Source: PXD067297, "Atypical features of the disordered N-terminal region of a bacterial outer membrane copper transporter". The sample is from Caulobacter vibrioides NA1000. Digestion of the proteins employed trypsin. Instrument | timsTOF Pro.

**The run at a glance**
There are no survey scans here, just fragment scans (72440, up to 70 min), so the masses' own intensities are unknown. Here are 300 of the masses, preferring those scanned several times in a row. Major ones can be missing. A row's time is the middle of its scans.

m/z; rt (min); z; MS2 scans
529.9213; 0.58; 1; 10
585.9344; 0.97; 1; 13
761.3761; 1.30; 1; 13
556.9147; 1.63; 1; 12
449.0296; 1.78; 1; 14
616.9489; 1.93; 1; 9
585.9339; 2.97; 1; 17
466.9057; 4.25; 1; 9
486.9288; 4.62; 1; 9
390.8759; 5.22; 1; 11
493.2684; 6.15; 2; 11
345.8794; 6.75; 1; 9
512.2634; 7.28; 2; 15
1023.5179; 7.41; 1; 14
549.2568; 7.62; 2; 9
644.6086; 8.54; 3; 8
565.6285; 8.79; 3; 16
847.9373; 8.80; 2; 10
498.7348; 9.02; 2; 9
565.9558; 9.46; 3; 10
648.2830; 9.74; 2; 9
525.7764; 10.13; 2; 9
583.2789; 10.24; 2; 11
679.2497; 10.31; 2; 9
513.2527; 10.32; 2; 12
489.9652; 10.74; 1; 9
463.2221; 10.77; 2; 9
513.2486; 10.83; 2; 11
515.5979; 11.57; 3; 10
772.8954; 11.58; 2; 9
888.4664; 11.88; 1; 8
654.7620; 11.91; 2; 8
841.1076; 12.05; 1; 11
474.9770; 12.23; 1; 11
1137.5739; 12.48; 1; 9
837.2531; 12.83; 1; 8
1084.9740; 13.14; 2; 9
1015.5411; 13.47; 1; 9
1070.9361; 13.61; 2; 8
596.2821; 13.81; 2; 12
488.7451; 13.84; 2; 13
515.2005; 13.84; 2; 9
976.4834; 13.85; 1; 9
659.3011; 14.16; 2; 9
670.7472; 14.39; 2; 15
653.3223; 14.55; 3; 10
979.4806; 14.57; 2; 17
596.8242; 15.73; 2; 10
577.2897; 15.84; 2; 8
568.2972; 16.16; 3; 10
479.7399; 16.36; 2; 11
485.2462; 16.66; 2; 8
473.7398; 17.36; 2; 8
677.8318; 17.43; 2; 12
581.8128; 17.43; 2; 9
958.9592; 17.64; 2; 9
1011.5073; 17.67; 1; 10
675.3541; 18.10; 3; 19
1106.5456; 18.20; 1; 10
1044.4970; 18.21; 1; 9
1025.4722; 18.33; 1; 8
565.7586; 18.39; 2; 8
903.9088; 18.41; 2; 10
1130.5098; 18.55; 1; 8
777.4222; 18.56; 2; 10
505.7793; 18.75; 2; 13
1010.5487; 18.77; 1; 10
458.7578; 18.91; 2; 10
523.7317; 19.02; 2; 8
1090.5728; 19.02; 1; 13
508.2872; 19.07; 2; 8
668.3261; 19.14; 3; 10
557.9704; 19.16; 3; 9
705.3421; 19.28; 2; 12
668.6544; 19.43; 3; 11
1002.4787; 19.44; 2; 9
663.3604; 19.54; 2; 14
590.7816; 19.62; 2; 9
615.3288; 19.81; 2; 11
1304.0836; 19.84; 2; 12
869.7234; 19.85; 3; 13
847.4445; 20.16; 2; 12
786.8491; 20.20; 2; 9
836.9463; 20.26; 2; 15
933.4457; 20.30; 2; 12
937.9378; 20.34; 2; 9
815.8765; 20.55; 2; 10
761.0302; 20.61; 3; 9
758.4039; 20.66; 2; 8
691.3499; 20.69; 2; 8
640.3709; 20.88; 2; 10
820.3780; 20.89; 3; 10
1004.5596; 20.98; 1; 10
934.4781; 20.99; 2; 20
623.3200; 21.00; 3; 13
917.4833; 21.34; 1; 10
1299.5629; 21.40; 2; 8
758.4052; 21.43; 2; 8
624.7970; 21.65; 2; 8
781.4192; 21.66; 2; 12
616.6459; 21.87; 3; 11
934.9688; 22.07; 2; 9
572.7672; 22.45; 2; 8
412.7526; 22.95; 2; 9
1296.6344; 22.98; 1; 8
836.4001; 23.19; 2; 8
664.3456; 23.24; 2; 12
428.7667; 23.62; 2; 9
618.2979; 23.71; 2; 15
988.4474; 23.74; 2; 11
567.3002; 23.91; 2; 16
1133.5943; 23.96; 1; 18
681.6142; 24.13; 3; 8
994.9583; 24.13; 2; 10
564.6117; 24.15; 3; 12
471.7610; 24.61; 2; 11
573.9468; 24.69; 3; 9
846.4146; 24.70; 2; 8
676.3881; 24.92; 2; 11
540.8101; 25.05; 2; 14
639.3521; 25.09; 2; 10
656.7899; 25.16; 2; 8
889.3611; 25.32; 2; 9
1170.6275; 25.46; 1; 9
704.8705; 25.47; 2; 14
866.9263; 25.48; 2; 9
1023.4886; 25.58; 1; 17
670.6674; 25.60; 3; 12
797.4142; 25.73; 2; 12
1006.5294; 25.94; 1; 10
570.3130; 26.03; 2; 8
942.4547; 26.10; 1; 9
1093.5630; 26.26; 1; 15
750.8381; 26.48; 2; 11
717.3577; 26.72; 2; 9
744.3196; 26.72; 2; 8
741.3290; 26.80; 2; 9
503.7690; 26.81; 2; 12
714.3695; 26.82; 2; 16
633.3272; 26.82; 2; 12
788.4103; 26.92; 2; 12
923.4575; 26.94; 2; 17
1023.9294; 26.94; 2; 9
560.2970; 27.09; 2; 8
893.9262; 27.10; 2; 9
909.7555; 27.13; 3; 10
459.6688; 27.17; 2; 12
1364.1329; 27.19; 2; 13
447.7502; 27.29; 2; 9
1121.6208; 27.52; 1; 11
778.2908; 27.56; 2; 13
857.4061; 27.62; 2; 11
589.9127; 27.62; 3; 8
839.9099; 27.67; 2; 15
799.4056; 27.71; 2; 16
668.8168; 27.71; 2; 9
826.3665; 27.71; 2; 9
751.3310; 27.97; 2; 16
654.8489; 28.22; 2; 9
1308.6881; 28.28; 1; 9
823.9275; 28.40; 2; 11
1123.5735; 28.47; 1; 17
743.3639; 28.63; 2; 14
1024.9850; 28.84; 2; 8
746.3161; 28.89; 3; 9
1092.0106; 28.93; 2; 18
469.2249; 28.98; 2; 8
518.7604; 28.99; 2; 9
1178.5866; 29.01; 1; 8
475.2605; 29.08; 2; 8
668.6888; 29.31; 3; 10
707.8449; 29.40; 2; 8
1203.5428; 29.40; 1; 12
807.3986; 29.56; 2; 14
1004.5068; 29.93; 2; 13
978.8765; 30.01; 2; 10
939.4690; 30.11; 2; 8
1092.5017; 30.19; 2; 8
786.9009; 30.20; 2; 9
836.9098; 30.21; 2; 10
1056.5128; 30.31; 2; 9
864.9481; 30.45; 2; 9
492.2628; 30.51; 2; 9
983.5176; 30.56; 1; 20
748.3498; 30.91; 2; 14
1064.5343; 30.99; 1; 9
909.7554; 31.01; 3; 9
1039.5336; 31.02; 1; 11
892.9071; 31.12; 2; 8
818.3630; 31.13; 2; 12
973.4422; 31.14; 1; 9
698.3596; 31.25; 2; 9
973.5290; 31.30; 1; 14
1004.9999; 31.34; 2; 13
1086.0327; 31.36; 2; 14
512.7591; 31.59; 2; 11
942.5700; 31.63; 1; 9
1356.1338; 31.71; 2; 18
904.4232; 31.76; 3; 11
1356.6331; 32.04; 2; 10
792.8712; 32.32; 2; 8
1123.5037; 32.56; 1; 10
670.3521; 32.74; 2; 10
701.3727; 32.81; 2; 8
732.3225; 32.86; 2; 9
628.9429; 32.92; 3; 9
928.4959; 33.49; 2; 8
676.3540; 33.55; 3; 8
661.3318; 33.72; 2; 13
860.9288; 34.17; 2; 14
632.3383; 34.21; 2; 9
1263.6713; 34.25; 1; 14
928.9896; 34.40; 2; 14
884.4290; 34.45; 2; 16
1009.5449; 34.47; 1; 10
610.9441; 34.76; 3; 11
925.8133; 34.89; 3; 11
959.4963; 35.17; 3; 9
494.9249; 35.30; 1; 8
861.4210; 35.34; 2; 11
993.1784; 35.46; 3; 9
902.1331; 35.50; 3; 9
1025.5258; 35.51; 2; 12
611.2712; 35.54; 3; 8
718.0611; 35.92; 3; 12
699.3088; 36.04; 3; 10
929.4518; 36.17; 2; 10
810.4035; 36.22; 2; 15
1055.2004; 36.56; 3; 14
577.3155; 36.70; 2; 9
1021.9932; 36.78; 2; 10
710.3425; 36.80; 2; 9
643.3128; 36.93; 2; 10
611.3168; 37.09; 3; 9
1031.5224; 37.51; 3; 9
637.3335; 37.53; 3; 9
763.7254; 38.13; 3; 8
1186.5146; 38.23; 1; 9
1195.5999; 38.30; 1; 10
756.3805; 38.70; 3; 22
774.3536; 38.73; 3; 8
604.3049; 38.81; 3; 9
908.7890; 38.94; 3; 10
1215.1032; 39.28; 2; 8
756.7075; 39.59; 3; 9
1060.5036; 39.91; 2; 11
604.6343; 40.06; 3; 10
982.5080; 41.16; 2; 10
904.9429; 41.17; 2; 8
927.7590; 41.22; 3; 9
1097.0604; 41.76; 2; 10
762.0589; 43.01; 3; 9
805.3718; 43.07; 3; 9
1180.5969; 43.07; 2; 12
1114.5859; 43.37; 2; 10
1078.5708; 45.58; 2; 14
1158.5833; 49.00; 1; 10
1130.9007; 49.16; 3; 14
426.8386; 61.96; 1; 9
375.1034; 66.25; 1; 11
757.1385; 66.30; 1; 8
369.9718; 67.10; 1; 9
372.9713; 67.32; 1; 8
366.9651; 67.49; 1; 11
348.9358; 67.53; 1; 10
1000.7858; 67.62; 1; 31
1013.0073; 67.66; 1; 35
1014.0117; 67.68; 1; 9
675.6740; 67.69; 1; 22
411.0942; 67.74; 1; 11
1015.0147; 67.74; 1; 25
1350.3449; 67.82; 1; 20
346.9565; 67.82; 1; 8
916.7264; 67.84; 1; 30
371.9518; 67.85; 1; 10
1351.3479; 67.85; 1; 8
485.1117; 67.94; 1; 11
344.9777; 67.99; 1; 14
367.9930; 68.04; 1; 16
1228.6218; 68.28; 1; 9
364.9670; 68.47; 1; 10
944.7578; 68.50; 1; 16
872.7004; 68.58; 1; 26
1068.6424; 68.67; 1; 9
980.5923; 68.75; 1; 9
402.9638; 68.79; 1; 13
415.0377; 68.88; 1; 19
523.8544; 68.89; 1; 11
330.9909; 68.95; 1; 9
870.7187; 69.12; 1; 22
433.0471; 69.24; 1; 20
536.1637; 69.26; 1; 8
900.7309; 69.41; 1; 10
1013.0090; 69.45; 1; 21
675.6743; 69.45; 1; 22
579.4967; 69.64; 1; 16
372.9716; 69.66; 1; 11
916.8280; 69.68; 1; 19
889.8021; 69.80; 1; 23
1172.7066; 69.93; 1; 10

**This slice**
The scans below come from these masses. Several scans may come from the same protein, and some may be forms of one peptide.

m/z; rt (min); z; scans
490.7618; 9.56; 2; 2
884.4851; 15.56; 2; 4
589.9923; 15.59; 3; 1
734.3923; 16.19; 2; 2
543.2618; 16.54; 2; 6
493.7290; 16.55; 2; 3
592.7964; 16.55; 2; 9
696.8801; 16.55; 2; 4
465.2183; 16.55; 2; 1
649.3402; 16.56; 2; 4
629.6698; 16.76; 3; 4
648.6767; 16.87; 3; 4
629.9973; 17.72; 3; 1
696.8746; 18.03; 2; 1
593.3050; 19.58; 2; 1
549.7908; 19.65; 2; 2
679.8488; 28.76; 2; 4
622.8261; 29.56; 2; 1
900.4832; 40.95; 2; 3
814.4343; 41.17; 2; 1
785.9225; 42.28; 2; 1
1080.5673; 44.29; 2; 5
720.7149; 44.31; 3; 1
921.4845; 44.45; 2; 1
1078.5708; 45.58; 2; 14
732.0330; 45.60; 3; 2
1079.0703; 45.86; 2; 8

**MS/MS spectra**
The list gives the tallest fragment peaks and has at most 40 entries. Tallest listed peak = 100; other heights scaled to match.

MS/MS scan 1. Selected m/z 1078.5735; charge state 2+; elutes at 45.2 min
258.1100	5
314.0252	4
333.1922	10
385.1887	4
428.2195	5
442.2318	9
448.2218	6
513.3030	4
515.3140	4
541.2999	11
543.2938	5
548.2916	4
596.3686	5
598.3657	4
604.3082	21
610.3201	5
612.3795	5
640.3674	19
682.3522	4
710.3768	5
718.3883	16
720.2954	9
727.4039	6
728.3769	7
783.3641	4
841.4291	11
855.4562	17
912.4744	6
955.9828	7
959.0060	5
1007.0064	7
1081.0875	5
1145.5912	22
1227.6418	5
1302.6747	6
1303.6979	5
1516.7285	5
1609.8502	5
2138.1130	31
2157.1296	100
Candidate peptides:
- AVADALVSQGVSQNVLGVDWK (confidence 0.99)
From: Outer membrane protein (CCNA_03609, A0A0H3CCM9)
What each peak is:
258.1100 → ADA internal
333.1922 → y2
428.2195 → b5
448.2218 → y3
513.3030 → a6
541.2999 → b6
604.3082 → y5
640.3674 → b7
727.4039 → b8
855.4562 → b9
912.4744 → b10
1145.5912 → y10
1227.6418 → y11-NH3
1609.8502 → b17

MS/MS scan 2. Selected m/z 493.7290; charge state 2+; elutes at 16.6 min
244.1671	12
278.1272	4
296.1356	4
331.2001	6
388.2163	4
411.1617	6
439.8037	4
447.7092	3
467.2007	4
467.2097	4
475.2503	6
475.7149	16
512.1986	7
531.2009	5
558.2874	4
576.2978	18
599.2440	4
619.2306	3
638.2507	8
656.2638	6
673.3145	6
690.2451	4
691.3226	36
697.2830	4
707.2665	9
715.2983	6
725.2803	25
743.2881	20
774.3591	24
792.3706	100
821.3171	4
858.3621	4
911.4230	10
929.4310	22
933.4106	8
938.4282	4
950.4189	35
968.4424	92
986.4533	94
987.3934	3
Candidate peptides:
- GHTDTSGSPK (confidence 0.99)
From: Outer membrane protein (CCNA_03609, A0A0H3CCM9)
What each peak is:
244.1671 → y2
278.1272 → b3-H2O
296.1356 → b3
331.2001 → y3
388.2163 → y4
411.1617 → b4
475.2503 → y5
558.2874 → y6-H2O
576.2978 → y6
599.2440 → b6
638.2507 → b7-H2O
656.2638 → b7
673.3145 → y7-H2O
691.3226 → y7
715.2983 → a8
725.2803 → b8-H2O
743.2881 → b8
774.3591 → y8-H2O
792.3706 → y8
911.4230 → y9-H2O
929.4310 → y9
986.4533 → precursor

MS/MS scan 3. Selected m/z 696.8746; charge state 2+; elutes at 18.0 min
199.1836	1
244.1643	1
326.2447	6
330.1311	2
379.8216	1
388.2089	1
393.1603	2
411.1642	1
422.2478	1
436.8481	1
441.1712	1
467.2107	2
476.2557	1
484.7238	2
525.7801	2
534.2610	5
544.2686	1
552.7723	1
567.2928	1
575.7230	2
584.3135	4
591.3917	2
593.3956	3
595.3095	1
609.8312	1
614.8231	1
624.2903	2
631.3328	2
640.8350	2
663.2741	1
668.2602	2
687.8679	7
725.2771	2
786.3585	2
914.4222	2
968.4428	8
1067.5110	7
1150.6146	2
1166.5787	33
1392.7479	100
Candidate peptides:
- IIVVGHTDT[Dehydrated]SGSPK (confidence 0.10)
- IIVVGHT[Dehydrated]DTSGSPK (confidence 0.10)
- IIVVGHTD[Dehydrated]TSGSPK (confidence 0.05)
- IIVVGHTDTS[Dehydrated]GSPK (confidence 0.05)
- another sequence or form (confidence 0.70)
From: Outer membrane protein (CCNA_03609, A0A0H3CCM9), if the peptide is right
What each peak is (best match):
199.1836 → a2
244.1643 → y2
326.2447 → b3
411.1642 → GHTD internal
484.7238 → y10^2
534.2610 → y11^2
614.8231 → b13-H2O^2
631.3328 → y13-H2O^2
687.8679 → precursor-H2O^2
968.4428 → y10
1067.5110 → y11
1166.5787 → y12
1392.7479 → precursor

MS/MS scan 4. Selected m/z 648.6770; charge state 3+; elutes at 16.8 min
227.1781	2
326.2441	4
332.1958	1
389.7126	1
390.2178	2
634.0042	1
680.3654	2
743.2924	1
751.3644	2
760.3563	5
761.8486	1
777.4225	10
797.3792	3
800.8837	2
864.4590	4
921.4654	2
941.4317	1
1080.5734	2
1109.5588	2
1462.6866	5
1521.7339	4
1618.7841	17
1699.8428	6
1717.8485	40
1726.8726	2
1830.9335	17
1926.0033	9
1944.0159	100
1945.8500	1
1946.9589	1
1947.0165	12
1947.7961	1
Candidate peptides:
- IIVVGHTDTSGSPK[Carbamidomethyl]YNAK (confidence 0.70)
- another sequence or form (confidence 0.30)
From: Outer membrane protein (CCNA_03609, A0A0H3CCM9), if the peptide is right
What each peak is:
227.1781 → b2
326.2441 → b3
332.1958 → y3
680.3654 → y5
751.3644 → y14-H2O^2
760.3563 → y14^2
777.4225 → y6
800.8837 → y15-H2O^2
864.4590 → y7
921.4654 → y8
1080.5734 → b11
1109.5588 → y10
1462.6866 → y13
1618.7841 → y15
1699.8428 → y16-H2O
1717.8485 → y16
1726.8726 → b16
1830.9335 → y17
1944.0159 → precursor

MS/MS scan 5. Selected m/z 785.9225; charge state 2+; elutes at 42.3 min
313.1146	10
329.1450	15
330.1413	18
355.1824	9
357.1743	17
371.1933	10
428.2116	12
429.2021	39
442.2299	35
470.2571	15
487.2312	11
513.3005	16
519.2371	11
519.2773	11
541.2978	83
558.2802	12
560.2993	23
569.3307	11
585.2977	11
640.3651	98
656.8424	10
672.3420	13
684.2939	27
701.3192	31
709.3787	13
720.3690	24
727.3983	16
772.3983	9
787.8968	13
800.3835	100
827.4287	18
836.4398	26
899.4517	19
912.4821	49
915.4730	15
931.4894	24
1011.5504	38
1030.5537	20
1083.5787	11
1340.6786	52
Against scan 1, this peptide measures about 585.30 Da lighter. Recurring here: scan 1's b5, b6, b7, b8 and b10. Shifted by that mass: scan 1's y10 to 560.2993 (y5 here).
Candidate peptides:
- AVADALVSQGVSQNVL (confidence 0.99)
From: Outer membrane protein (CCNA_03609, A0A0H3CCM9)
What each peak is:
330.1413 → SQN internal
357.1743 → b4
371.1933 → ADAL internal
428.2116 → b5
513.3005 → a6
541.2978 → b6
560.2993 → y5
640.3651 → b7
709.3787 → b8-H2O
727.3983 → b8
827.4287 → y8-NH3
912.4821 → b10
931.4894 → y9
1011.5504 → b11
1030.5537 → y10
1340.6786 → b14

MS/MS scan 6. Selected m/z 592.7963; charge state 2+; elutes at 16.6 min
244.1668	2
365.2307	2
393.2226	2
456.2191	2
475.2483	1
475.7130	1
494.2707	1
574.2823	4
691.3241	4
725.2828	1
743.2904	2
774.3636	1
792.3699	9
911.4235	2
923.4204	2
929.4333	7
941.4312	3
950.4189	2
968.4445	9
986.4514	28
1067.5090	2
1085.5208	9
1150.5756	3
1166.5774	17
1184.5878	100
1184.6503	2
Against scan 2, the neutral mass is about 198.13 Da heavier. Shared peaks include that scan's y2, y5, y7, y8 and y9. Shifted by that mass: that scan's b3 to 494.2707 (b5 here), b8 to 941.4312 (b10 here).
Candidate peptides:
- VVGHTDTSGSPK (confidence 0.99)
From: Outer membrane protein (CCNA_03609, A0A0H3CCM9)
What each peak is:
244.1668 → y2
365.2307 → a4
393.2226 → b4
456.2191 → y9-H2O^2
475.2483 → y5
494.2707 → b5
691.3241 → y7
774.3636 → y8-H2O
792.3699 → y8
911.4235 → y9-H2O
923.4204 → b10-H2O
929.4333 → y9
941.4312 → b10
968.4445 → y10-H2O
986.4514 → y10
1067.5090 → y11-H2O
1085.5208 → y11
1184.5878 → precursor

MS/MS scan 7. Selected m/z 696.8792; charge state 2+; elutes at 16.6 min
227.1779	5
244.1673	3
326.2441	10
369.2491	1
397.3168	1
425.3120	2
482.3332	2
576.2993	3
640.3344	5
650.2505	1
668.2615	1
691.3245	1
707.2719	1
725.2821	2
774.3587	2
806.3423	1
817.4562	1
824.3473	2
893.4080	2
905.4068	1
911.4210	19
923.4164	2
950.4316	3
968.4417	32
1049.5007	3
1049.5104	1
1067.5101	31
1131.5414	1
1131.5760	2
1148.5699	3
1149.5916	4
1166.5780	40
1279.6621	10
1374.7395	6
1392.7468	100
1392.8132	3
Against scan 6, the neutral mass is about 208.17 Da heavier. Recurring here: scan 6's y2 and y7. Moved by the same mass: that scan's b10 to 1149.5916 (b12 here).
Candidate peptides:
- IIVVGHT[Dehydrated]DTSGSPK (confidence 0.85)
- another sequence or form (confidence 0.15)
From: Outer membrane protein (CCNA_03609, A0A0H3CCM9)
What each peak is:
227.1779 → b2
244.1673 → y2
326.2441 → b3
369.2491 → IVVG internal
397.3168 → a4
425.3120 → b4
482.3332 → b5
576.2993 → y6
640.3344 → y13^2
691.3245 → y7
774.3587 → y8
817.4562 → b8
893.4080 → y9-H2O
911.4210 → y9
950.4316 → y10-H2O
968.4417 → y10
1049.5007 → y11-H2O
1067.5101 → y11
1131.5760 → b12-H2O
1148.5699 → y12-H2O
1149.5916 → b12
1166.5780 → y12
1279.6621 → y13
1392.7468 → precursor

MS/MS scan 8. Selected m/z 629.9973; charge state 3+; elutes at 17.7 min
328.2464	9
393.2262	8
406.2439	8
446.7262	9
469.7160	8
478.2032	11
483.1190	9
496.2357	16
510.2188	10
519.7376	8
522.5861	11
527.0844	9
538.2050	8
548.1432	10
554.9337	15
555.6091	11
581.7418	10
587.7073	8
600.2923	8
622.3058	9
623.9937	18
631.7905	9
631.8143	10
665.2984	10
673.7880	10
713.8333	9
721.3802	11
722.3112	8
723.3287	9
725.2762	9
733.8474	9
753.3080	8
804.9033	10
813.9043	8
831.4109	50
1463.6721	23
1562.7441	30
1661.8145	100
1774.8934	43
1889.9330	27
Compared with scan 7, the neutral mass is about 495.23 Da heavier. Moved by the same mass: that scan's y10 to 1463.6721 (y14 here), y11 to 1562.7441 (y15 here), y12 to 1661.8145 (y16 here), y13 to 1774.8934 (y17 here).
Candidate peptides:
- IIVVGHTDTSGSPKYN[Deamidated]AK (confidence 0.65)
- another sequence or form (confidence 0.35)
From: Outer membrane protein (CCNA_03609, A0A0H3CCM9), if the peptide is right
What each peak is:
393.2262 → VVGH internal
496.2357 → y4
623.9937 → precursor-H2O^3
721.3802 → y6
723.3287 → y14-H2O^2
831.4109 → y16^2
1463.6721 → y14
1562.7441 → y15
1661.8145 → y16
1774.8934 → y17

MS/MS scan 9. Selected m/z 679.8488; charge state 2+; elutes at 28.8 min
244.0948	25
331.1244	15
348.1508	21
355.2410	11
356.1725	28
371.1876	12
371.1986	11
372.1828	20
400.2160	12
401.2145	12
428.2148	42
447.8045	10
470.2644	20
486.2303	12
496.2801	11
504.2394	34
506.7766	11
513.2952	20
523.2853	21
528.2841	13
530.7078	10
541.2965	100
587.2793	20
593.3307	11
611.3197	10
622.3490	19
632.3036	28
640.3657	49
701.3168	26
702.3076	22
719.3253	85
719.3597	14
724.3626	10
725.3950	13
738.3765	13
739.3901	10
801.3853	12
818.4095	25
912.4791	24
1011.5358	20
Relative to scan 5, the neutral mass is about 212.15 Da lighter. Recurring here: scan 5's b5, b6, b7, b10 and b11. Shifted by that mass: scan 5's y5 to 348.1508 (y3 here), y9 to 719.3253 (y7 here), y10 to 818.4095 (y8 here).
Candidate peptides:
- AVADALVSQGVSQN (confidence 0.99)
From: Outer membrane protein (CCNA_03609, A0A0H3CCM9)
What each peak is:
244.0948 → y2-NH3
331.1244 → y3-NH3
348.1508 → y3
400.2160 → a5
428.2148 → b5
486.2303 → y5-H2O
504.2394 → y5
523.2853 → b6-H2O
541.2965 → b6
622.3490 → b7-H2O
632.3036 → y6
640.3657 → b7
701.3168 → y7-H2O
702.3076 → y7-NH3
719.3253 → y7
801.3853 → y8-NH3
818.4095 → y8
912.4791 → b10
1011.5358 → b11

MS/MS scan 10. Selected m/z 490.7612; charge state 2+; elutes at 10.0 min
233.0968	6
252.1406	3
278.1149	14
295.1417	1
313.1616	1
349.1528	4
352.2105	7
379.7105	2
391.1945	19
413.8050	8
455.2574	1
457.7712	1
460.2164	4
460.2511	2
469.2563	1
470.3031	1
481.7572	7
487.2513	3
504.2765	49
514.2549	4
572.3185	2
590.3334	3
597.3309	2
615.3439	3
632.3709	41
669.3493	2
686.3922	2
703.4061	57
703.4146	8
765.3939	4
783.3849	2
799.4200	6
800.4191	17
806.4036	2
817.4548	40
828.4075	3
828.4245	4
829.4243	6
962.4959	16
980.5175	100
Candidate peptides:
- YNAKLSER (confidence 0.99)
From: Outer membrane protein (CCNA_03609, A0A0H3CCM9)
What each peak is:
278.1149 → b2
349.1528 → b3
352.2105 → y6^2
391.1945 → y3
460.2164 → b4-NH3
481.7572 → precursor-H2O^2
487.2513 → y4-NH3
504.2765 → y4
572.3185 → b5-H2O
590.3334 → b5
615.3439 → y5-NH3
632.3709 → y5
686.3922 → y6-NH3
703.4061 → y6
800.4191 → y7-NH3
806.4036 → b7
817.4548 → y7
980.5175 → precursor

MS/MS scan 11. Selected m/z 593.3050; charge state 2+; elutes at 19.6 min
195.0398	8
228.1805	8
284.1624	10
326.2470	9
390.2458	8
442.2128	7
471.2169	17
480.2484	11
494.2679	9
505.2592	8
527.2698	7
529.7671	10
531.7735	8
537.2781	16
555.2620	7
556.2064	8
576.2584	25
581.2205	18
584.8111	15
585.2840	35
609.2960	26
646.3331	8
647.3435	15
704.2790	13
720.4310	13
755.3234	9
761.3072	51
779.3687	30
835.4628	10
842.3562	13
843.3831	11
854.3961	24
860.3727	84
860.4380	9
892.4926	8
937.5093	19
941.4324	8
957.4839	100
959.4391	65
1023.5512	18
Compared with scan 7, the neutral mass is about 207.15 Da lighter. The peaks in common include that scan's b3. Moved by the same mass: that scan's y9 to 704.2790 (y7 here), y10 to 761.3072 (y8 here), y11 to 860.3727 (y9 here), y12 to 959.4391 (y10 here).
Candidate peptides:
- IIVVGHTDTSGS (confidence 0.99)
From: Outer membrane protein (CCNA_03609, A0A0H3CCM9)
What each peak is:
326.2470 → b3
471.2169 → y10-H2O^2
531.7735 → b11-H2O^2
704.2790 → y7
720.4310 → b7
761.3072 → y8
835.4628 → b8
842.3562 → y9-H2O
860.3727 → y9
941.4324 → y10-H2O
959.4391 → y10
1023.5512 → b10

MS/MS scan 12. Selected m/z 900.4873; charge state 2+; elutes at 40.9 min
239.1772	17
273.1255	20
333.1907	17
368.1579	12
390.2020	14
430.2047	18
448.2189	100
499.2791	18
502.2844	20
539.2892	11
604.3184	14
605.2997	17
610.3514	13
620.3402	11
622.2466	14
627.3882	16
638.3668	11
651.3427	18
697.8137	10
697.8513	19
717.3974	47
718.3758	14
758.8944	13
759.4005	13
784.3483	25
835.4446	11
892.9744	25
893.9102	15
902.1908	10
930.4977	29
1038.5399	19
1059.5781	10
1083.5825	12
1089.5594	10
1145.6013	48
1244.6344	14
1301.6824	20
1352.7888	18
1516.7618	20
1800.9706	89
Compared with scan 1, the neutral mass is about 356.17 Da lighter. Shared peaks include scan 1's y2, y3, y5 and y10. Moved by the same mass: scan 1's b9 to 499.2791 (b5 here).
Candidate peptides:
- ALVSQGVSQNVLGVDWK (confidence 0.99)
From: Outer membrane protein (CCNA_03609, A0A0H3CCM9)
What each peak is:
333.1907 → y2
430.2047 → y3-H2O
448.2189 → y3
499.2791 → b5
539.2892 → b6-NH3
604.3184 → y5
651.3427 → y12^2
717.3974 → y6
758.8944 → y14^2
759.4005 → y14^2 13C
930.4977 → y8
1083.5825 → b11
1145.6013 → y10
1301.6824 → y12
1516.7618 → y14

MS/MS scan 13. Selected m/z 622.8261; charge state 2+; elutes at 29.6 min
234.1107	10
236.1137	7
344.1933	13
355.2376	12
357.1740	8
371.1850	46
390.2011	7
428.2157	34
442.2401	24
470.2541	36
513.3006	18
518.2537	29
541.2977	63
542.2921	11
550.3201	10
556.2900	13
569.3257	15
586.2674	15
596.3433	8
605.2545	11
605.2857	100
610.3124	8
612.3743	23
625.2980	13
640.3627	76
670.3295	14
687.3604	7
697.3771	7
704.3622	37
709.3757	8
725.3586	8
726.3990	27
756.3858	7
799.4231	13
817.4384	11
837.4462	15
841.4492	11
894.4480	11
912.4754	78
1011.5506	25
Compared with scan 9, the neutral mass is about 114.05 Da lighter. Shared peaks include scan 9's b5, b6, b7, b10 and b11. Moved by the same mass: that scan's y3 to 234.1107 (y2 here), y5 to 390.2011 (y4 here), y6 to 518.2537 (y5 here), y7 to 605.2857 (y6 here), y8 to 704.3622 (y7 here).
Candidate peptides:
- AVADALVSQGVSQ (confidence 0.99)
From: Outer membrane protein (CCNA_03609, A0A0H3CCM9)
What each peak is:
234.1107 → y2
357.1740 → b4
390.2011 → y4
428.2157 → b5
513.3006 → a6
518.2537 → y5
541.2977 → b6
605.2857 → y6
612.3743 → a7
640.3627 → b7
704.3622 → y7
709.3757 → b8-H2O
799.4231 → y8-H2O
817.4384 → y8
837.4462 → b9-H2O
912.4754 → b10
1011.5506 → b11

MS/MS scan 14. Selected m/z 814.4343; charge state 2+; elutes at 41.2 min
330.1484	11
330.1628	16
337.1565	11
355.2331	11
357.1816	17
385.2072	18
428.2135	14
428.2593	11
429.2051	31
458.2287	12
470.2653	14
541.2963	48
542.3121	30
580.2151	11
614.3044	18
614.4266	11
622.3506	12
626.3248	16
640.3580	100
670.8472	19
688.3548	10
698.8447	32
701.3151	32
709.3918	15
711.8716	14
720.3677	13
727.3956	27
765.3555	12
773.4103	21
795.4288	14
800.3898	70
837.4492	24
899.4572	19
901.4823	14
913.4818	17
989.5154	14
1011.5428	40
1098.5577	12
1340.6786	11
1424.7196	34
Against scan 5, this peptide measures about 57.02 Da heavier. The peaks in common include that scan's b4, b5, b6, b7, b8, b11 and b14.
Candidate peptides:
- AVADALVSQGVSQNVLG (confidence 0.99)
From: Outer membrane protein (CCNA_03609, A0A0H3CCM9)
What each peak is:
357.1816 → b4
385.2072 → y4-NH3
428.2135 → b5
429.2051 → VSQN internal
541.2963 → b6
622.3506 → b7-H2O
640.3580 → b7
709.3918 → b8-H2O
727.3956 → b8
773.4103 → y8
837.4492 → b9-H2O
901.4823 → y9
1011.5428 → b11
1098.5577 → b12
1340.6786 → b14

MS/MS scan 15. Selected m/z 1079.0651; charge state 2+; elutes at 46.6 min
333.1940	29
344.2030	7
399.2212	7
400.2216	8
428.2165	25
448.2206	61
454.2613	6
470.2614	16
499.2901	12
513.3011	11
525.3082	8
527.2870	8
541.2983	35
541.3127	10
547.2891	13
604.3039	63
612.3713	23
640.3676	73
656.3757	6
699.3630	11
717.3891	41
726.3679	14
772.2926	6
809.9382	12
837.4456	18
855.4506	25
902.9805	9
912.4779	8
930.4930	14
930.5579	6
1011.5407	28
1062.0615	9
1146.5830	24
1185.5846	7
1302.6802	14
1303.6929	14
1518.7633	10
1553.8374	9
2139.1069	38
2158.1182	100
Against scan 1, this peptide measures about 0.98 Da heavier. The peaks in common include that scan's b5, b6, b7, b9, b10, y2, y3 and y5. Shifted by that mass: that scan's y10 to 1146.5830.
Candidate peptides:
- AVADALVSQGVSQ[Deamidated]NVLGVDWK (confidence 0.95)
From: Outer membrane protein (CCNA_03609, A0A0H3CCM9)
What each peak is:
333.1940 → y2
399.2212 → DALV internal
400.2216 → a5
428.2165 → b5
448.2206 → y3
513.3011 → a6
541.2983 → b6
547.2891 → y4
604.3039 → y5
612.3713 → a7
640.3676 → b7
717.3891 → y6
837.4456 → b9-H2O
855.4506 → b9
912.4779 → b10
930.4930 → y8
1011.5407 → b11
1146.5830 → y10
1302.6802 → y12
1303.6929 → y12 13C
1553.8374 → b16

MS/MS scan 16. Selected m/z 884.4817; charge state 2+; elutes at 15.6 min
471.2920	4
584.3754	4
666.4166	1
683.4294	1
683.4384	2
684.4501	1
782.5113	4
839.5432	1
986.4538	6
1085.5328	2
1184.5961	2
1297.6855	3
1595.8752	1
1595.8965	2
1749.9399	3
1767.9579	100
Candidate peptides:
- ATK[Carbamidomethyl]IIVVGHTDTSGSPK (confidence 0.40)
- another sequence or form (confidence 0.60)
From: Outer membrane protein (CCNA_03609, A0A0H3CCM9), if the peptide is right
What each peak is:
471.2920 → b4
584.3754 → b5
666.4166 → b6-NH3
683.4384 → b6
782.5113 → b7
839.5432 → b8
986.4538 → y10
1085.5328 → y11
1184.5961 → y12
1297.6855 → y13
1595.8752 → y15
1767.9579 → precursor

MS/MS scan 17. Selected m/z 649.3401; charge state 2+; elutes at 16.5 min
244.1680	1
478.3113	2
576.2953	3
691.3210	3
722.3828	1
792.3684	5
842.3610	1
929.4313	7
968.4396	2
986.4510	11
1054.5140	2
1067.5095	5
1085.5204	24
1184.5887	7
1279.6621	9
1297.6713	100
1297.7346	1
Relative to scan 6, the neutral mass is about 113.09 Da heavier. The peaks in common include that scan's y2, y7, y8, y9, y10 and y11. Moved by the same mass: scan 6's b10 to 1054.5140 (b11 here).
Candidate peptides:
- IVVGHTDTSGSPK (confidence 0.99)
From: Outer membrane protein (CCNA_03609, A0A0H3CCM9)
What each peak is:
244.1680 → y2
576.2953 → y6
691.3210 → y7
722.3828 → b7
792.3684 → y8
929.4313 → y9
968.4396 → y10-H2O
986.4510 → y10
1054.5140 → b11
1067.5095 → y11-H2O
1085.5204 → y11
1184.5887 → y12
1297.6713 → precursor

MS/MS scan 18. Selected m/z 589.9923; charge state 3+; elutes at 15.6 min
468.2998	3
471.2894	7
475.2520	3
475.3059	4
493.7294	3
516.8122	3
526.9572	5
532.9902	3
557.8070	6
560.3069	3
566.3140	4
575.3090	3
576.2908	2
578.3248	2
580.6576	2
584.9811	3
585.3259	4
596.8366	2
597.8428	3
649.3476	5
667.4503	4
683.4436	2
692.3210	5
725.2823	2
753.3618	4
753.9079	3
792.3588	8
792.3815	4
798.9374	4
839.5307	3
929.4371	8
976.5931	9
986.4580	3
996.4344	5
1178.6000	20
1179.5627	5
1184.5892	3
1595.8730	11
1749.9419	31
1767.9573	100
Against scan 17, the neutral mass is about 470.29 Da heavier. Shared peaks include that scan's y6, y8, y9, y10 and y12.
Candidate peptides:
- ATK[Carbamidomethyl]IIVVGHTDTSGSPK (confidence 0.70)
- another sequence or form (confidence 0.30)
From: Outer membrane protein (CCNA_03609, A0A0H3CCM9), if the peptide is right
What each peak is:
471.2894 → b4
475.2520 → y5
493.7294 → y10^2
566.3140 → y16^3
576.2908 → y6
596.8366 → b11^2
649.3476 → y13^2
683.4436 → b6
753.9079 → b15-H2O^2
792.3815 → y8
839.5307 → b8
929.4371 → y9
976.5931 → b9
986.4580 → y10
1184.5892 → y12
1595.8730 → y15
1767.9573 → precursor

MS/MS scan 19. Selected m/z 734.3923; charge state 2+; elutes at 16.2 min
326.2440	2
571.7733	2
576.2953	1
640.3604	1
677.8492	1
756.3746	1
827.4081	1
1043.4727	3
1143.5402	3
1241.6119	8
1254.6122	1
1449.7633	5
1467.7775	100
Candidate peptides:
- IIVVGH[Carbamidomethyl]TDTSGSPK (confidence 0.35)
- another sequence or form (confidence 0.65)
From: Outer membrane protein (CCNA_03609, A0A0H3CCM9), if the peptide is right
What each peak is:
326.2440 → b3
571.7733 → y11^2
576.2953 → y6
677.8492 → y13^2
1043.4727 → y10
1241.6119 → y12
1467.7775 → precursor

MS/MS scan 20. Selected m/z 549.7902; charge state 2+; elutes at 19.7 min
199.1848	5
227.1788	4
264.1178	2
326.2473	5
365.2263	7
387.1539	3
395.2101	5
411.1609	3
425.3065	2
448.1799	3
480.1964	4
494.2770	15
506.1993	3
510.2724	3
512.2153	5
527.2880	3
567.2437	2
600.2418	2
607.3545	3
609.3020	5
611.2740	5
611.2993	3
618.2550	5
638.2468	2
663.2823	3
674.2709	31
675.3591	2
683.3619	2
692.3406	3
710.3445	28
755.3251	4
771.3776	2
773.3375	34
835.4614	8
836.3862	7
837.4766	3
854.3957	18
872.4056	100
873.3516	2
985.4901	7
Against scan 11, this peptide measures about 87.03 Da lighter. Shared peaks include that scan's b3 and b8. Shifted by that mass: scan 11's y8 to 674.2709 (y7 here), y9 to 773.3375 (y8 here), y10 to 872.4056 (y9 here).
Candidate peptides:
- IIVVGHTDTSG (confidence 0.99)
From: Outer membrane protein (CCNA_03609, A0A0H3CCM9)
What each peak is:
264.1178 → y3
326.2473 → b3
411.1609 → GHTD internal
425.3065 → b4
480.1964 → y5
674.2709 → y7
755.3251 → y8-H2O
773.3375 → y8
835.4614 → b8
854.3957 → y9-H2O
872.4056 → y9
985.4901 → y10

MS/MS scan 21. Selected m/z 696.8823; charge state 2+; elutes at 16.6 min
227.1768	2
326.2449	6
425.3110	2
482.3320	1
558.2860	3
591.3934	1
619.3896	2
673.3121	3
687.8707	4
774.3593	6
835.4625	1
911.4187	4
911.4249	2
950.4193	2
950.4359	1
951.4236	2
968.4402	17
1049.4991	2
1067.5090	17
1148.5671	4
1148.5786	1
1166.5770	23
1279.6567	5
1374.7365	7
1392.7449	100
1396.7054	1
Candidate peptides:
- IIVVGHTDT[Dehydrated]SGSPK (confidence 0.35)
- IIVVGHTDTS[Dehydrated]GSPK (confidence 0.25)
- IIVVGHTDTSGS[Dehydrated]PK (confidence 0.25)
From: Outer membrane protein (CCNA_03609, A0A0H3CCM9)
What each peak is (best match):
227.1768 → b2
326.2449 → b3
425.3110 → b4
482.3320 → b5
558.2860 → y6
591.3934 → a6
619.3896 → b6
673.3121 → y7
687.8707 → precursor-H2O^2
774.3593 → y8
835.4625 → b8
911.4187 → y9
950.4359 → y10-H2O
968.4402 → y10
1049.4991 → y11-H2O
1067.5090 → y11
1148.5671 → y12-H2O
1166.5770 → y12
1279.6567 → y13
1392.7449 → precursor

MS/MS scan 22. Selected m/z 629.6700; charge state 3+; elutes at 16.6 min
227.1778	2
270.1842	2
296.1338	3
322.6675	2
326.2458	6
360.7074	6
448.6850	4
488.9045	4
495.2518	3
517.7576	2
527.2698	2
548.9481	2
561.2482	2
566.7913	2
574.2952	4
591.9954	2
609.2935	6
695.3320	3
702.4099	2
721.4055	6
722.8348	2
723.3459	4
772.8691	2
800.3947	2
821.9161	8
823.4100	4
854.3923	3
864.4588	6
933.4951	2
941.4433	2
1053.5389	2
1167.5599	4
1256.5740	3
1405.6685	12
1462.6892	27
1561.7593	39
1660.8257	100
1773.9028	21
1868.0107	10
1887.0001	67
Against scan 11, the neutral mass is about 701.39 Da heavier. The peaks in common include scan 11's b3. Shifted by that mass: that scan's y7 to 1405.6685 (y13 here), y8 to 1462.6892 (y14 here), y9 to 1561.7593 (y15 here), y10 to 1660.8257 (y16 here).
Candidate peptides:
- IIVVGHTDTSGSPKYNAK (confidence 0.99)
From: Outer membrane protein (CCNA_03609, A0A0H3CCM9)
What each peak is:
227.1778 → b2
296.1338 → GHT internal
326.2458 → b3
360.7074 → y6^2
495.2518 → y4
517.7576 → y10-H2O^2
574.2952 → PKYNA internal
722.8348 → y14-H2O^2
723.3459 → y14-NH3^2
772.8691 → y15-NH3^2
821.9161 → y16-H2O^2
864.4588 → y8
933.4951 → y9-H2O
1167.5599 → y11
1405.6685 → y13
1462.6892 → y14
1561.7593 → y15
1660.8257 → y16
1773.9028 → y17
1887.0001 → precursor

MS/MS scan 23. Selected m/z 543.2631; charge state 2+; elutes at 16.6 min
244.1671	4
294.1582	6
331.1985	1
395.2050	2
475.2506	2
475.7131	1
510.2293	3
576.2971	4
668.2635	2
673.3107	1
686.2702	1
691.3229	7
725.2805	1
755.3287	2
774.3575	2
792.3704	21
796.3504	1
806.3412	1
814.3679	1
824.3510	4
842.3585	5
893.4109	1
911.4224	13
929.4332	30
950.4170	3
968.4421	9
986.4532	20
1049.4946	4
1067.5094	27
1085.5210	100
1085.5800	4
Compared with scan 6, this peptide measures about 99.07 Da lighter. Shared peaks include scan 6's y2, y5, y7, y8, y9 and y10. Moved by the same mass: that scan's b4 to 294.1582 (b3 here), b5 to 395.2050 (b4 here), b10 to 842.3585 (b9 here).
Candidate peptides:
- VGHTDTSGSPK (confidence 0.99)
From: Outer membrane protein (CCNA_03609, A0A0H3CCM9)
What each peak is:
244.1671 → y2
294.1582 → b3
331.1985 → y3
395.2050 → b4
475.2506 → y5
510.2293 → b5
576.2971 → y6
673.3107 → y7-H2O
691.3229 → y7
755.3287 → b8
774.3575 → y8-H2O
792.3704 → y8
814.3679 → a9
824.3510 → b9-H2O
842.3585 → b9
911.4224 → y9-H2O
929.4332 → y9
968.4421 → y10-H2O
986.4532 → y10
1085.5210 → precursor

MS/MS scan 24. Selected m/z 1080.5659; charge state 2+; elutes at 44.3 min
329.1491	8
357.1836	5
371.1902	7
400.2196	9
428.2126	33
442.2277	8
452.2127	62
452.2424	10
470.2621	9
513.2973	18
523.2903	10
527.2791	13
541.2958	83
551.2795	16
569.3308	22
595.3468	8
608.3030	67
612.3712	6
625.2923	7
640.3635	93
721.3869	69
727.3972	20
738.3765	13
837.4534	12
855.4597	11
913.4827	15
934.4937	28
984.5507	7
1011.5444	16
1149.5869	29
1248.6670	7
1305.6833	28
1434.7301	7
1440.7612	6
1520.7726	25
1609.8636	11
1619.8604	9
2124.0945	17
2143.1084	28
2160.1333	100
Against scan 1, this peptide measures about 3.98 Da heavier. The peaks in common include that scan's b5, b6, b7, b8, b9 and b17. Moved by the same mass: scan 1's y3 to 452.2127, y5 to 608.3030, y10 to 1149.5869.
Candidate peptides:
- AVADALVSQGVSQNVLGVDW[Trp->Kynurenin]K (confidence 0.85)
- another sequence or form (confidence 0.15)
From: Outer membrane protein (CCNA_03609, A0A0H3CCM9)
What each peak is:
357.1836 → b4
371.1902 → ADAL internal
400.2196 → a5
428.2126 → b5
452.2127 → y3
523.2903 → b6-H2O
541.2958 → b6
551.2795 → y4
608.3030 → y5
612.3712 → a7
640.3635 → b7
721.3869 → y6
727.3972 → b8
837.4534 → b9-H2O
855.4597 → b9
934.4937 → y8
1011.5444 → b11
1149.5869 → y10
1248.6670 → y11
1305.6833 → y12
1520.7726 → y14
1609.8636 → b17
1619.8604 → y15
2160.1333 → precursor

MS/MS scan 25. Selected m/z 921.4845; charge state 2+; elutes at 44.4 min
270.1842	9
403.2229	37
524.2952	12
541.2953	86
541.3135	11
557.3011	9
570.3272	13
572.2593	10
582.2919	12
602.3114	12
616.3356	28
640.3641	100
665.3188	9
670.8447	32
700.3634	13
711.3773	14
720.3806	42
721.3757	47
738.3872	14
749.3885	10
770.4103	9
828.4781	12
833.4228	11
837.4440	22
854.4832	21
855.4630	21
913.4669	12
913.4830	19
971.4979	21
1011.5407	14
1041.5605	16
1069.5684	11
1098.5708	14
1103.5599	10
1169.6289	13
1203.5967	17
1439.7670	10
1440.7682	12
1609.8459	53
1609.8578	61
Relative to scan 14, the neutral mass is about 214.10 Da heavier. Shared peaks include that scan's b6, b7, b11 and b12.
Candidate peptides:
- AVADALVSQGVSQNVLGVD (confidence 0.90)
From: Outer membrane protein (CCNA_03609, A0A0H3CCM9)
What each peak is:
270.1842 → VLG internal
403.2229 → y4
541.2953 → b6
616.3356 → y6
640.3641 → b7
837.4440 → b9-H2O
855.4630 → b9
913.4669 → y9-NH3
1011.5407 → b11
1098.5708 → b12
1439.7670 → b15
1440.7682 → b15 13C
1609.8578 → b17

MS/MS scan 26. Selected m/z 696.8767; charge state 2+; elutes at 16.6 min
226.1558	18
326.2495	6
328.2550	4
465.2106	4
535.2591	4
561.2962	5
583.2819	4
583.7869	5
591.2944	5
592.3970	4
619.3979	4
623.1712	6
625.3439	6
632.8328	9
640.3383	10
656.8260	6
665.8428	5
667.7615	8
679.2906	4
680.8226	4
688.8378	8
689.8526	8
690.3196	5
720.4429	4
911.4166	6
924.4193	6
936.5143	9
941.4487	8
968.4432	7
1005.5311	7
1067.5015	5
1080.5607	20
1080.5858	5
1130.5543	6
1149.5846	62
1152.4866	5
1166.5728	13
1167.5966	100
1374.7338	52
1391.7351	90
Candidate peptides: not identified

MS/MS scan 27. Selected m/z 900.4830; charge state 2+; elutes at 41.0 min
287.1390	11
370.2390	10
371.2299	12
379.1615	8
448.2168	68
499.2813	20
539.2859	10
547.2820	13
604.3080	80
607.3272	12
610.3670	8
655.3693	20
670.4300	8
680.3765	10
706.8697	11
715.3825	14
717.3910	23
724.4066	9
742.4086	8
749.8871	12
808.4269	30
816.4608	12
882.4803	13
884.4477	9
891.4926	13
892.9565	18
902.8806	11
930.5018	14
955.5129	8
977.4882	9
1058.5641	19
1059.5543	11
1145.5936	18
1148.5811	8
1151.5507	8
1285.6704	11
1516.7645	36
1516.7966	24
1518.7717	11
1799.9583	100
The same precursor as scan 12 and at about the same time. Shared peaks include that scan's b5, y3, y5, y6, y8, y10 and y14.
Candidate peptides:
- ALVSQGVSQNVLGVDWK (confidence 0.99)
From: Outer membrane protein (CCNA_03609, A0A0H3CCM9)
What each peak is:
371.2299 → b4
448.2168 → y3
499.2813 → b5
539.2859 → b6-NH3
547.2820 → y4
604.3080 → y5
655.3693 → b7
706.8697 → y13-NH3^2
715.3825 → y13^2
717.3910 → y6
724.4066 → b8-H2O
742.4086 → b8
749.8871 → y14-H2O^2
808.4269 → y15^2
816.4608 → y7
891.4926 → precursor-H2O^2
930.5018 → y8
1058.5641 → y9
1145.5936 → y10
1516.7645 → y14
1799.9583 → precursor

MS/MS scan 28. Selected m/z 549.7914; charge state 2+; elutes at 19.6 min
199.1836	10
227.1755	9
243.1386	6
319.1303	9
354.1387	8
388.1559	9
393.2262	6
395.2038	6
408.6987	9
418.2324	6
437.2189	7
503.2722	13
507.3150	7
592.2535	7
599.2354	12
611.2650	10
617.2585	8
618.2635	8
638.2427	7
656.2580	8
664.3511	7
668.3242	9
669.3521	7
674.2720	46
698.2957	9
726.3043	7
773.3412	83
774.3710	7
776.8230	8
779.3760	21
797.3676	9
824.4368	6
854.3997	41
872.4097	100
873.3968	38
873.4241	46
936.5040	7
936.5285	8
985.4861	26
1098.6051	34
The same precursor as scan 20 and at about the same time. Recurring here: scan 20's y7, y8, y9 and y10.
Candidate peptides:
- IIVVGHTDTSG (confidence 0.99)
From: Outer membrane protein (CCNA_03609, A0A0H3CCM9)
What each peak is:
199.1836 → a2
227.1755 → b2
354.1387 → HTD internal
393.2262 → VVGH internal
395.2038 → VGHT internal
418.2324 → b8^2
503.2722 → b10-H2O^2
599.2354 → y6-H2O
617.2585 → y6
656.2580 → y7-H2O
674.2720 → y7
773.3412 → y8
854.3997 → y9-H2O
872.4097 → y9
936.5040 → b9
985.4861 → y10

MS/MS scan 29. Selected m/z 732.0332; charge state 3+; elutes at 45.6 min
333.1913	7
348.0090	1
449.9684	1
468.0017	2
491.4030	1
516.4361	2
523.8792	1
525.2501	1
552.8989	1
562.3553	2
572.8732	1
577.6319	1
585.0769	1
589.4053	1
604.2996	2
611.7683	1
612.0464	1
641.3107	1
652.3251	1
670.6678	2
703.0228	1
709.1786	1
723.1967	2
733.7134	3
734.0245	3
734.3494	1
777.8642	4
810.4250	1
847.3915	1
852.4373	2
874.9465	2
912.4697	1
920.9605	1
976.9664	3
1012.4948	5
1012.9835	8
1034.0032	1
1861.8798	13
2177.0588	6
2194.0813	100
Candidate peptides:
- AVADALVSQGVSQNVLGVDWK and a potassium ion in place of a proton (+37.956 Da), position not fixed by the fragments (confidence 0.40)
- another sequence or form (confidence 0.60)
From: Outer membrane protein (CCNA_03609, A0A0H3CCM9), if the peptide is right
What each peak is:
333.1913 → y2
734.3494 → y13^2
777.8642 → y14^2
874.9465 → y16-H2O^2
912.4697 → b10
976.9664 → y18^2
1012.4948 → y19^2
1861.8798 → b19
2194.0813 → precursor

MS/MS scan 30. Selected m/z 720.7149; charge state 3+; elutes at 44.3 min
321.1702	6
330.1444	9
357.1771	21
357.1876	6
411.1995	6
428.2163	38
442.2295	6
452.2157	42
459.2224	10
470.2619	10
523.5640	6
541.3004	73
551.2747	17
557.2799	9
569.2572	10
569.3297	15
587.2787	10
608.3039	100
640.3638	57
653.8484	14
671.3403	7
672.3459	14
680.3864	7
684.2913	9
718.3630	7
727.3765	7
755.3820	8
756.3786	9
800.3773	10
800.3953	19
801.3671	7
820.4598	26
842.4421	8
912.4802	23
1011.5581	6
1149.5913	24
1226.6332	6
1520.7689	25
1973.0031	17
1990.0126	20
Same neutral mass as scan 24, in a different charge state and at about the same time. Recurring here: that scan's b6, b7, b11, y3, y4, y5, y10 and y14.
Candidate peptides:
- AVADALVSQGVSQNVLGVDW[Trp->Kynurenin]K (confidence 0.85)
- another sequence or form (confidence 0.15)
From: Outer membrane protein (CCNA_03609, A0A0H3CCM9)
What each peak is:
357.1771 → b4
428.2163 → b5
452.2157 → y3
541.3004 → b6
551.2747 → y4
608.3039 → y5
640.3638 → b7
820.4598 → y7
912.4802 → b10
1011.5581 → b11
1149.5913 → y10
1226.6332 → b13
1520.7689 → y14
1973.0031 → y19-NH3
1990.0126 → y19

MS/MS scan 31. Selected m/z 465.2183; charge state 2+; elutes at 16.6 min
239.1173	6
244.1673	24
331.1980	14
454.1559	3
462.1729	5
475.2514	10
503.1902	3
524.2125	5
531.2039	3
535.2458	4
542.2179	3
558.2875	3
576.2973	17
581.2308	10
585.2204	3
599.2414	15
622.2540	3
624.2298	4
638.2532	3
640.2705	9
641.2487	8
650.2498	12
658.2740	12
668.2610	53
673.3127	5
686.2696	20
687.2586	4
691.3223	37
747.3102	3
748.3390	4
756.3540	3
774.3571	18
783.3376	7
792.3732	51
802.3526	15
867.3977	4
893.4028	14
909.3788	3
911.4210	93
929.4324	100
Relative to scan 2, this peptide measures about 57.02 Da lighter. Shared peaks include scan 2's y2, y3, y5, y6, y7 and y8. Shifted by that mass: that scan's b3 to 239.1173 (b2 here), b6 to 542.2179 (b5 here), b7 to 599.2414 (b6 here), b8 to 686.2696 (b7 here).
Candidate peptides:
- HTDTSGSPK (confidence 0.99)
From: Outer membrane protein (CCNA_03609, A0A0H3CCM9)
What each peak is:
239.1173 → b2
244.1673 → y2
331.1980 → y3
475.2514 → y5
524.2125 → b5-H2O
542.2179 → b5
558.2875 → y6-H2O
576.2973 → y6
581.2308 → b6-H2O
599.2414 → b6
668.2610 → b7-H2O
673.3127 → y7-H2O
686.2696 → b7
691.3223 → y7
774.3571 → y8-H2O
783.3376 → b8
792.3732 → y8
929.4324 → precursor

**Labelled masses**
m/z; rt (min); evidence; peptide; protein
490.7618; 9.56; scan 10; YNAKLSER; Outer membrane protein (A0A0H3CCM9)
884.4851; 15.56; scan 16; ATK[Carbamidomethyl]IIVVGHTDTSGSPK (only a guess); Outer membrane protein (A0A0H3CCM9), if the peptide is right
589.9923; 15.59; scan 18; ATK[Carbamidomethyl]IIVVGHTDTSGSPK (uncertain); Outer membrane protein (A0A0H3CCM9), if the peptide is right
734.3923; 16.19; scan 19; IIVVGH[Carbamidomethyl]TDTSGSPK (only a guess); Outer membrane protein (A0A0H3CCM9), if the peptide is right
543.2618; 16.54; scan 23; VGHTDTSGSPK; Outer membrane protein (A0A0H3CCM9)
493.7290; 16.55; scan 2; GHTDTSGSPK; Outer membrane protein (A0A0H3CCM9)
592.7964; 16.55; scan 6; VVGHTDTSGSPK; Outer membrane protein (A0A0H3CCM9)
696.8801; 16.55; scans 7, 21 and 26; IIVVGHT[Dehydrated]DTSGSPK; Outer membrane protein (A0A0H3CCM9)
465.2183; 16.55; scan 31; HTDTSGSPK; Outer membrane protein (A0A0H3CCM9)
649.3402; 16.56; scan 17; IVVGHTDTSGSPK; Outer membrane protein (A0A0H3CCM9)
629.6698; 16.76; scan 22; IIVVGHTDTSGSPKYNAK; Outer membrane protein (A0A0H3CCM9)
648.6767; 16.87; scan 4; IIVVGHTDTSGSPK[Carbamidomethyl]YNAK (uncertain); Outer membrane protein (A0A0H3CCM9), if the peptide is right
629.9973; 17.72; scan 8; IIVVGHTDTSGSPKYN[Deamidated]AK (uncertain); Outer membrane protein (A0A0H3CCM9), if the peptide is right
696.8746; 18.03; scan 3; IIVVGHTDT[Dehydrated]SGSPK (only a guess); Outer membrane protein (A0A0H3CCM9), if the peptide is right
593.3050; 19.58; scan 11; IIVVGHTDTSGS; Outer membrane protein (A0A0H3CCM9)
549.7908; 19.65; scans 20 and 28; IIVVGHTDTSG; Outer membrane protein (A0A0H3CCM9)
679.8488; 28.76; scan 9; AVADALVSQGVSQN; Outer membrane protein (A0A0H3CCM9)
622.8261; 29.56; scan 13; AVADALVSQGVSQ; Outer membrane protein (A0A0H3CCM9)
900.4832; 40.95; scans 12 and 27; ALVSQGVSQNVLGVDWK; Outer membrane protein (A0A0H3CCM9)
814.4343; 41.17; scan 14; AVADALVSQGVSQNVLG; Outer membrane protein (A0A0H3CCM9)
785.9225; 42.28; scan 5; AVADALVSQGVSQNVL; Outer membrane protein (A0A0H3CCM9)
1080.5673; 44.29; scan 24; AVADALVSQGVSQNVLGVDW[Trp->Kynurenin]K; Outer membrane protein (A0A0H3CCM9)
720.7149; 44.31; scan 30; AVADALVSQGVSQNVLGVDW[Trp->Kynurenin]K; Outer membrane protein (A0A0H3CCM9)
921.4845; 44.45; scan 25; AVADALVSQGVSQNVLGVD; Outer membrane protein (A0A0H3CCM9)
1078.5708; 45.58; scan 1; AVADALVSQGVSQNVLGVDWK; Outer membrane protein (A0A0H3CCM9)
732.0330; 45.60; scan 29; AVADALVSQGVSQNVLGVDWK plus a potassium ion in place of a proton (+37.956 Da), site not determined (only a guess); Outer membrane protein (A0A0H3CCM9), if the peptide is right
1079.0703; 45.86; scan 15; AVADALVSQGVSQ[Deamidated]NVLGVDWK; Outer membrane protein (A0A0H3CCM9)

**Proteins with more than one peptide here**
- Scans 1, 2, 5, 6, 7, 9, 10, 11, 12, 13, 14, 15, 17, 20, 21, 22, 23, 24, 25, 27, 28, 30 and 31: 17 peptides of Outer membrane protein (CCNA_03609, A0A0H3CCM9). These scans cover residues 329-350 and 354-374 of its 401 residues. Scans 3, 4, 8, 16, 18, 19 and 29 may belong here too.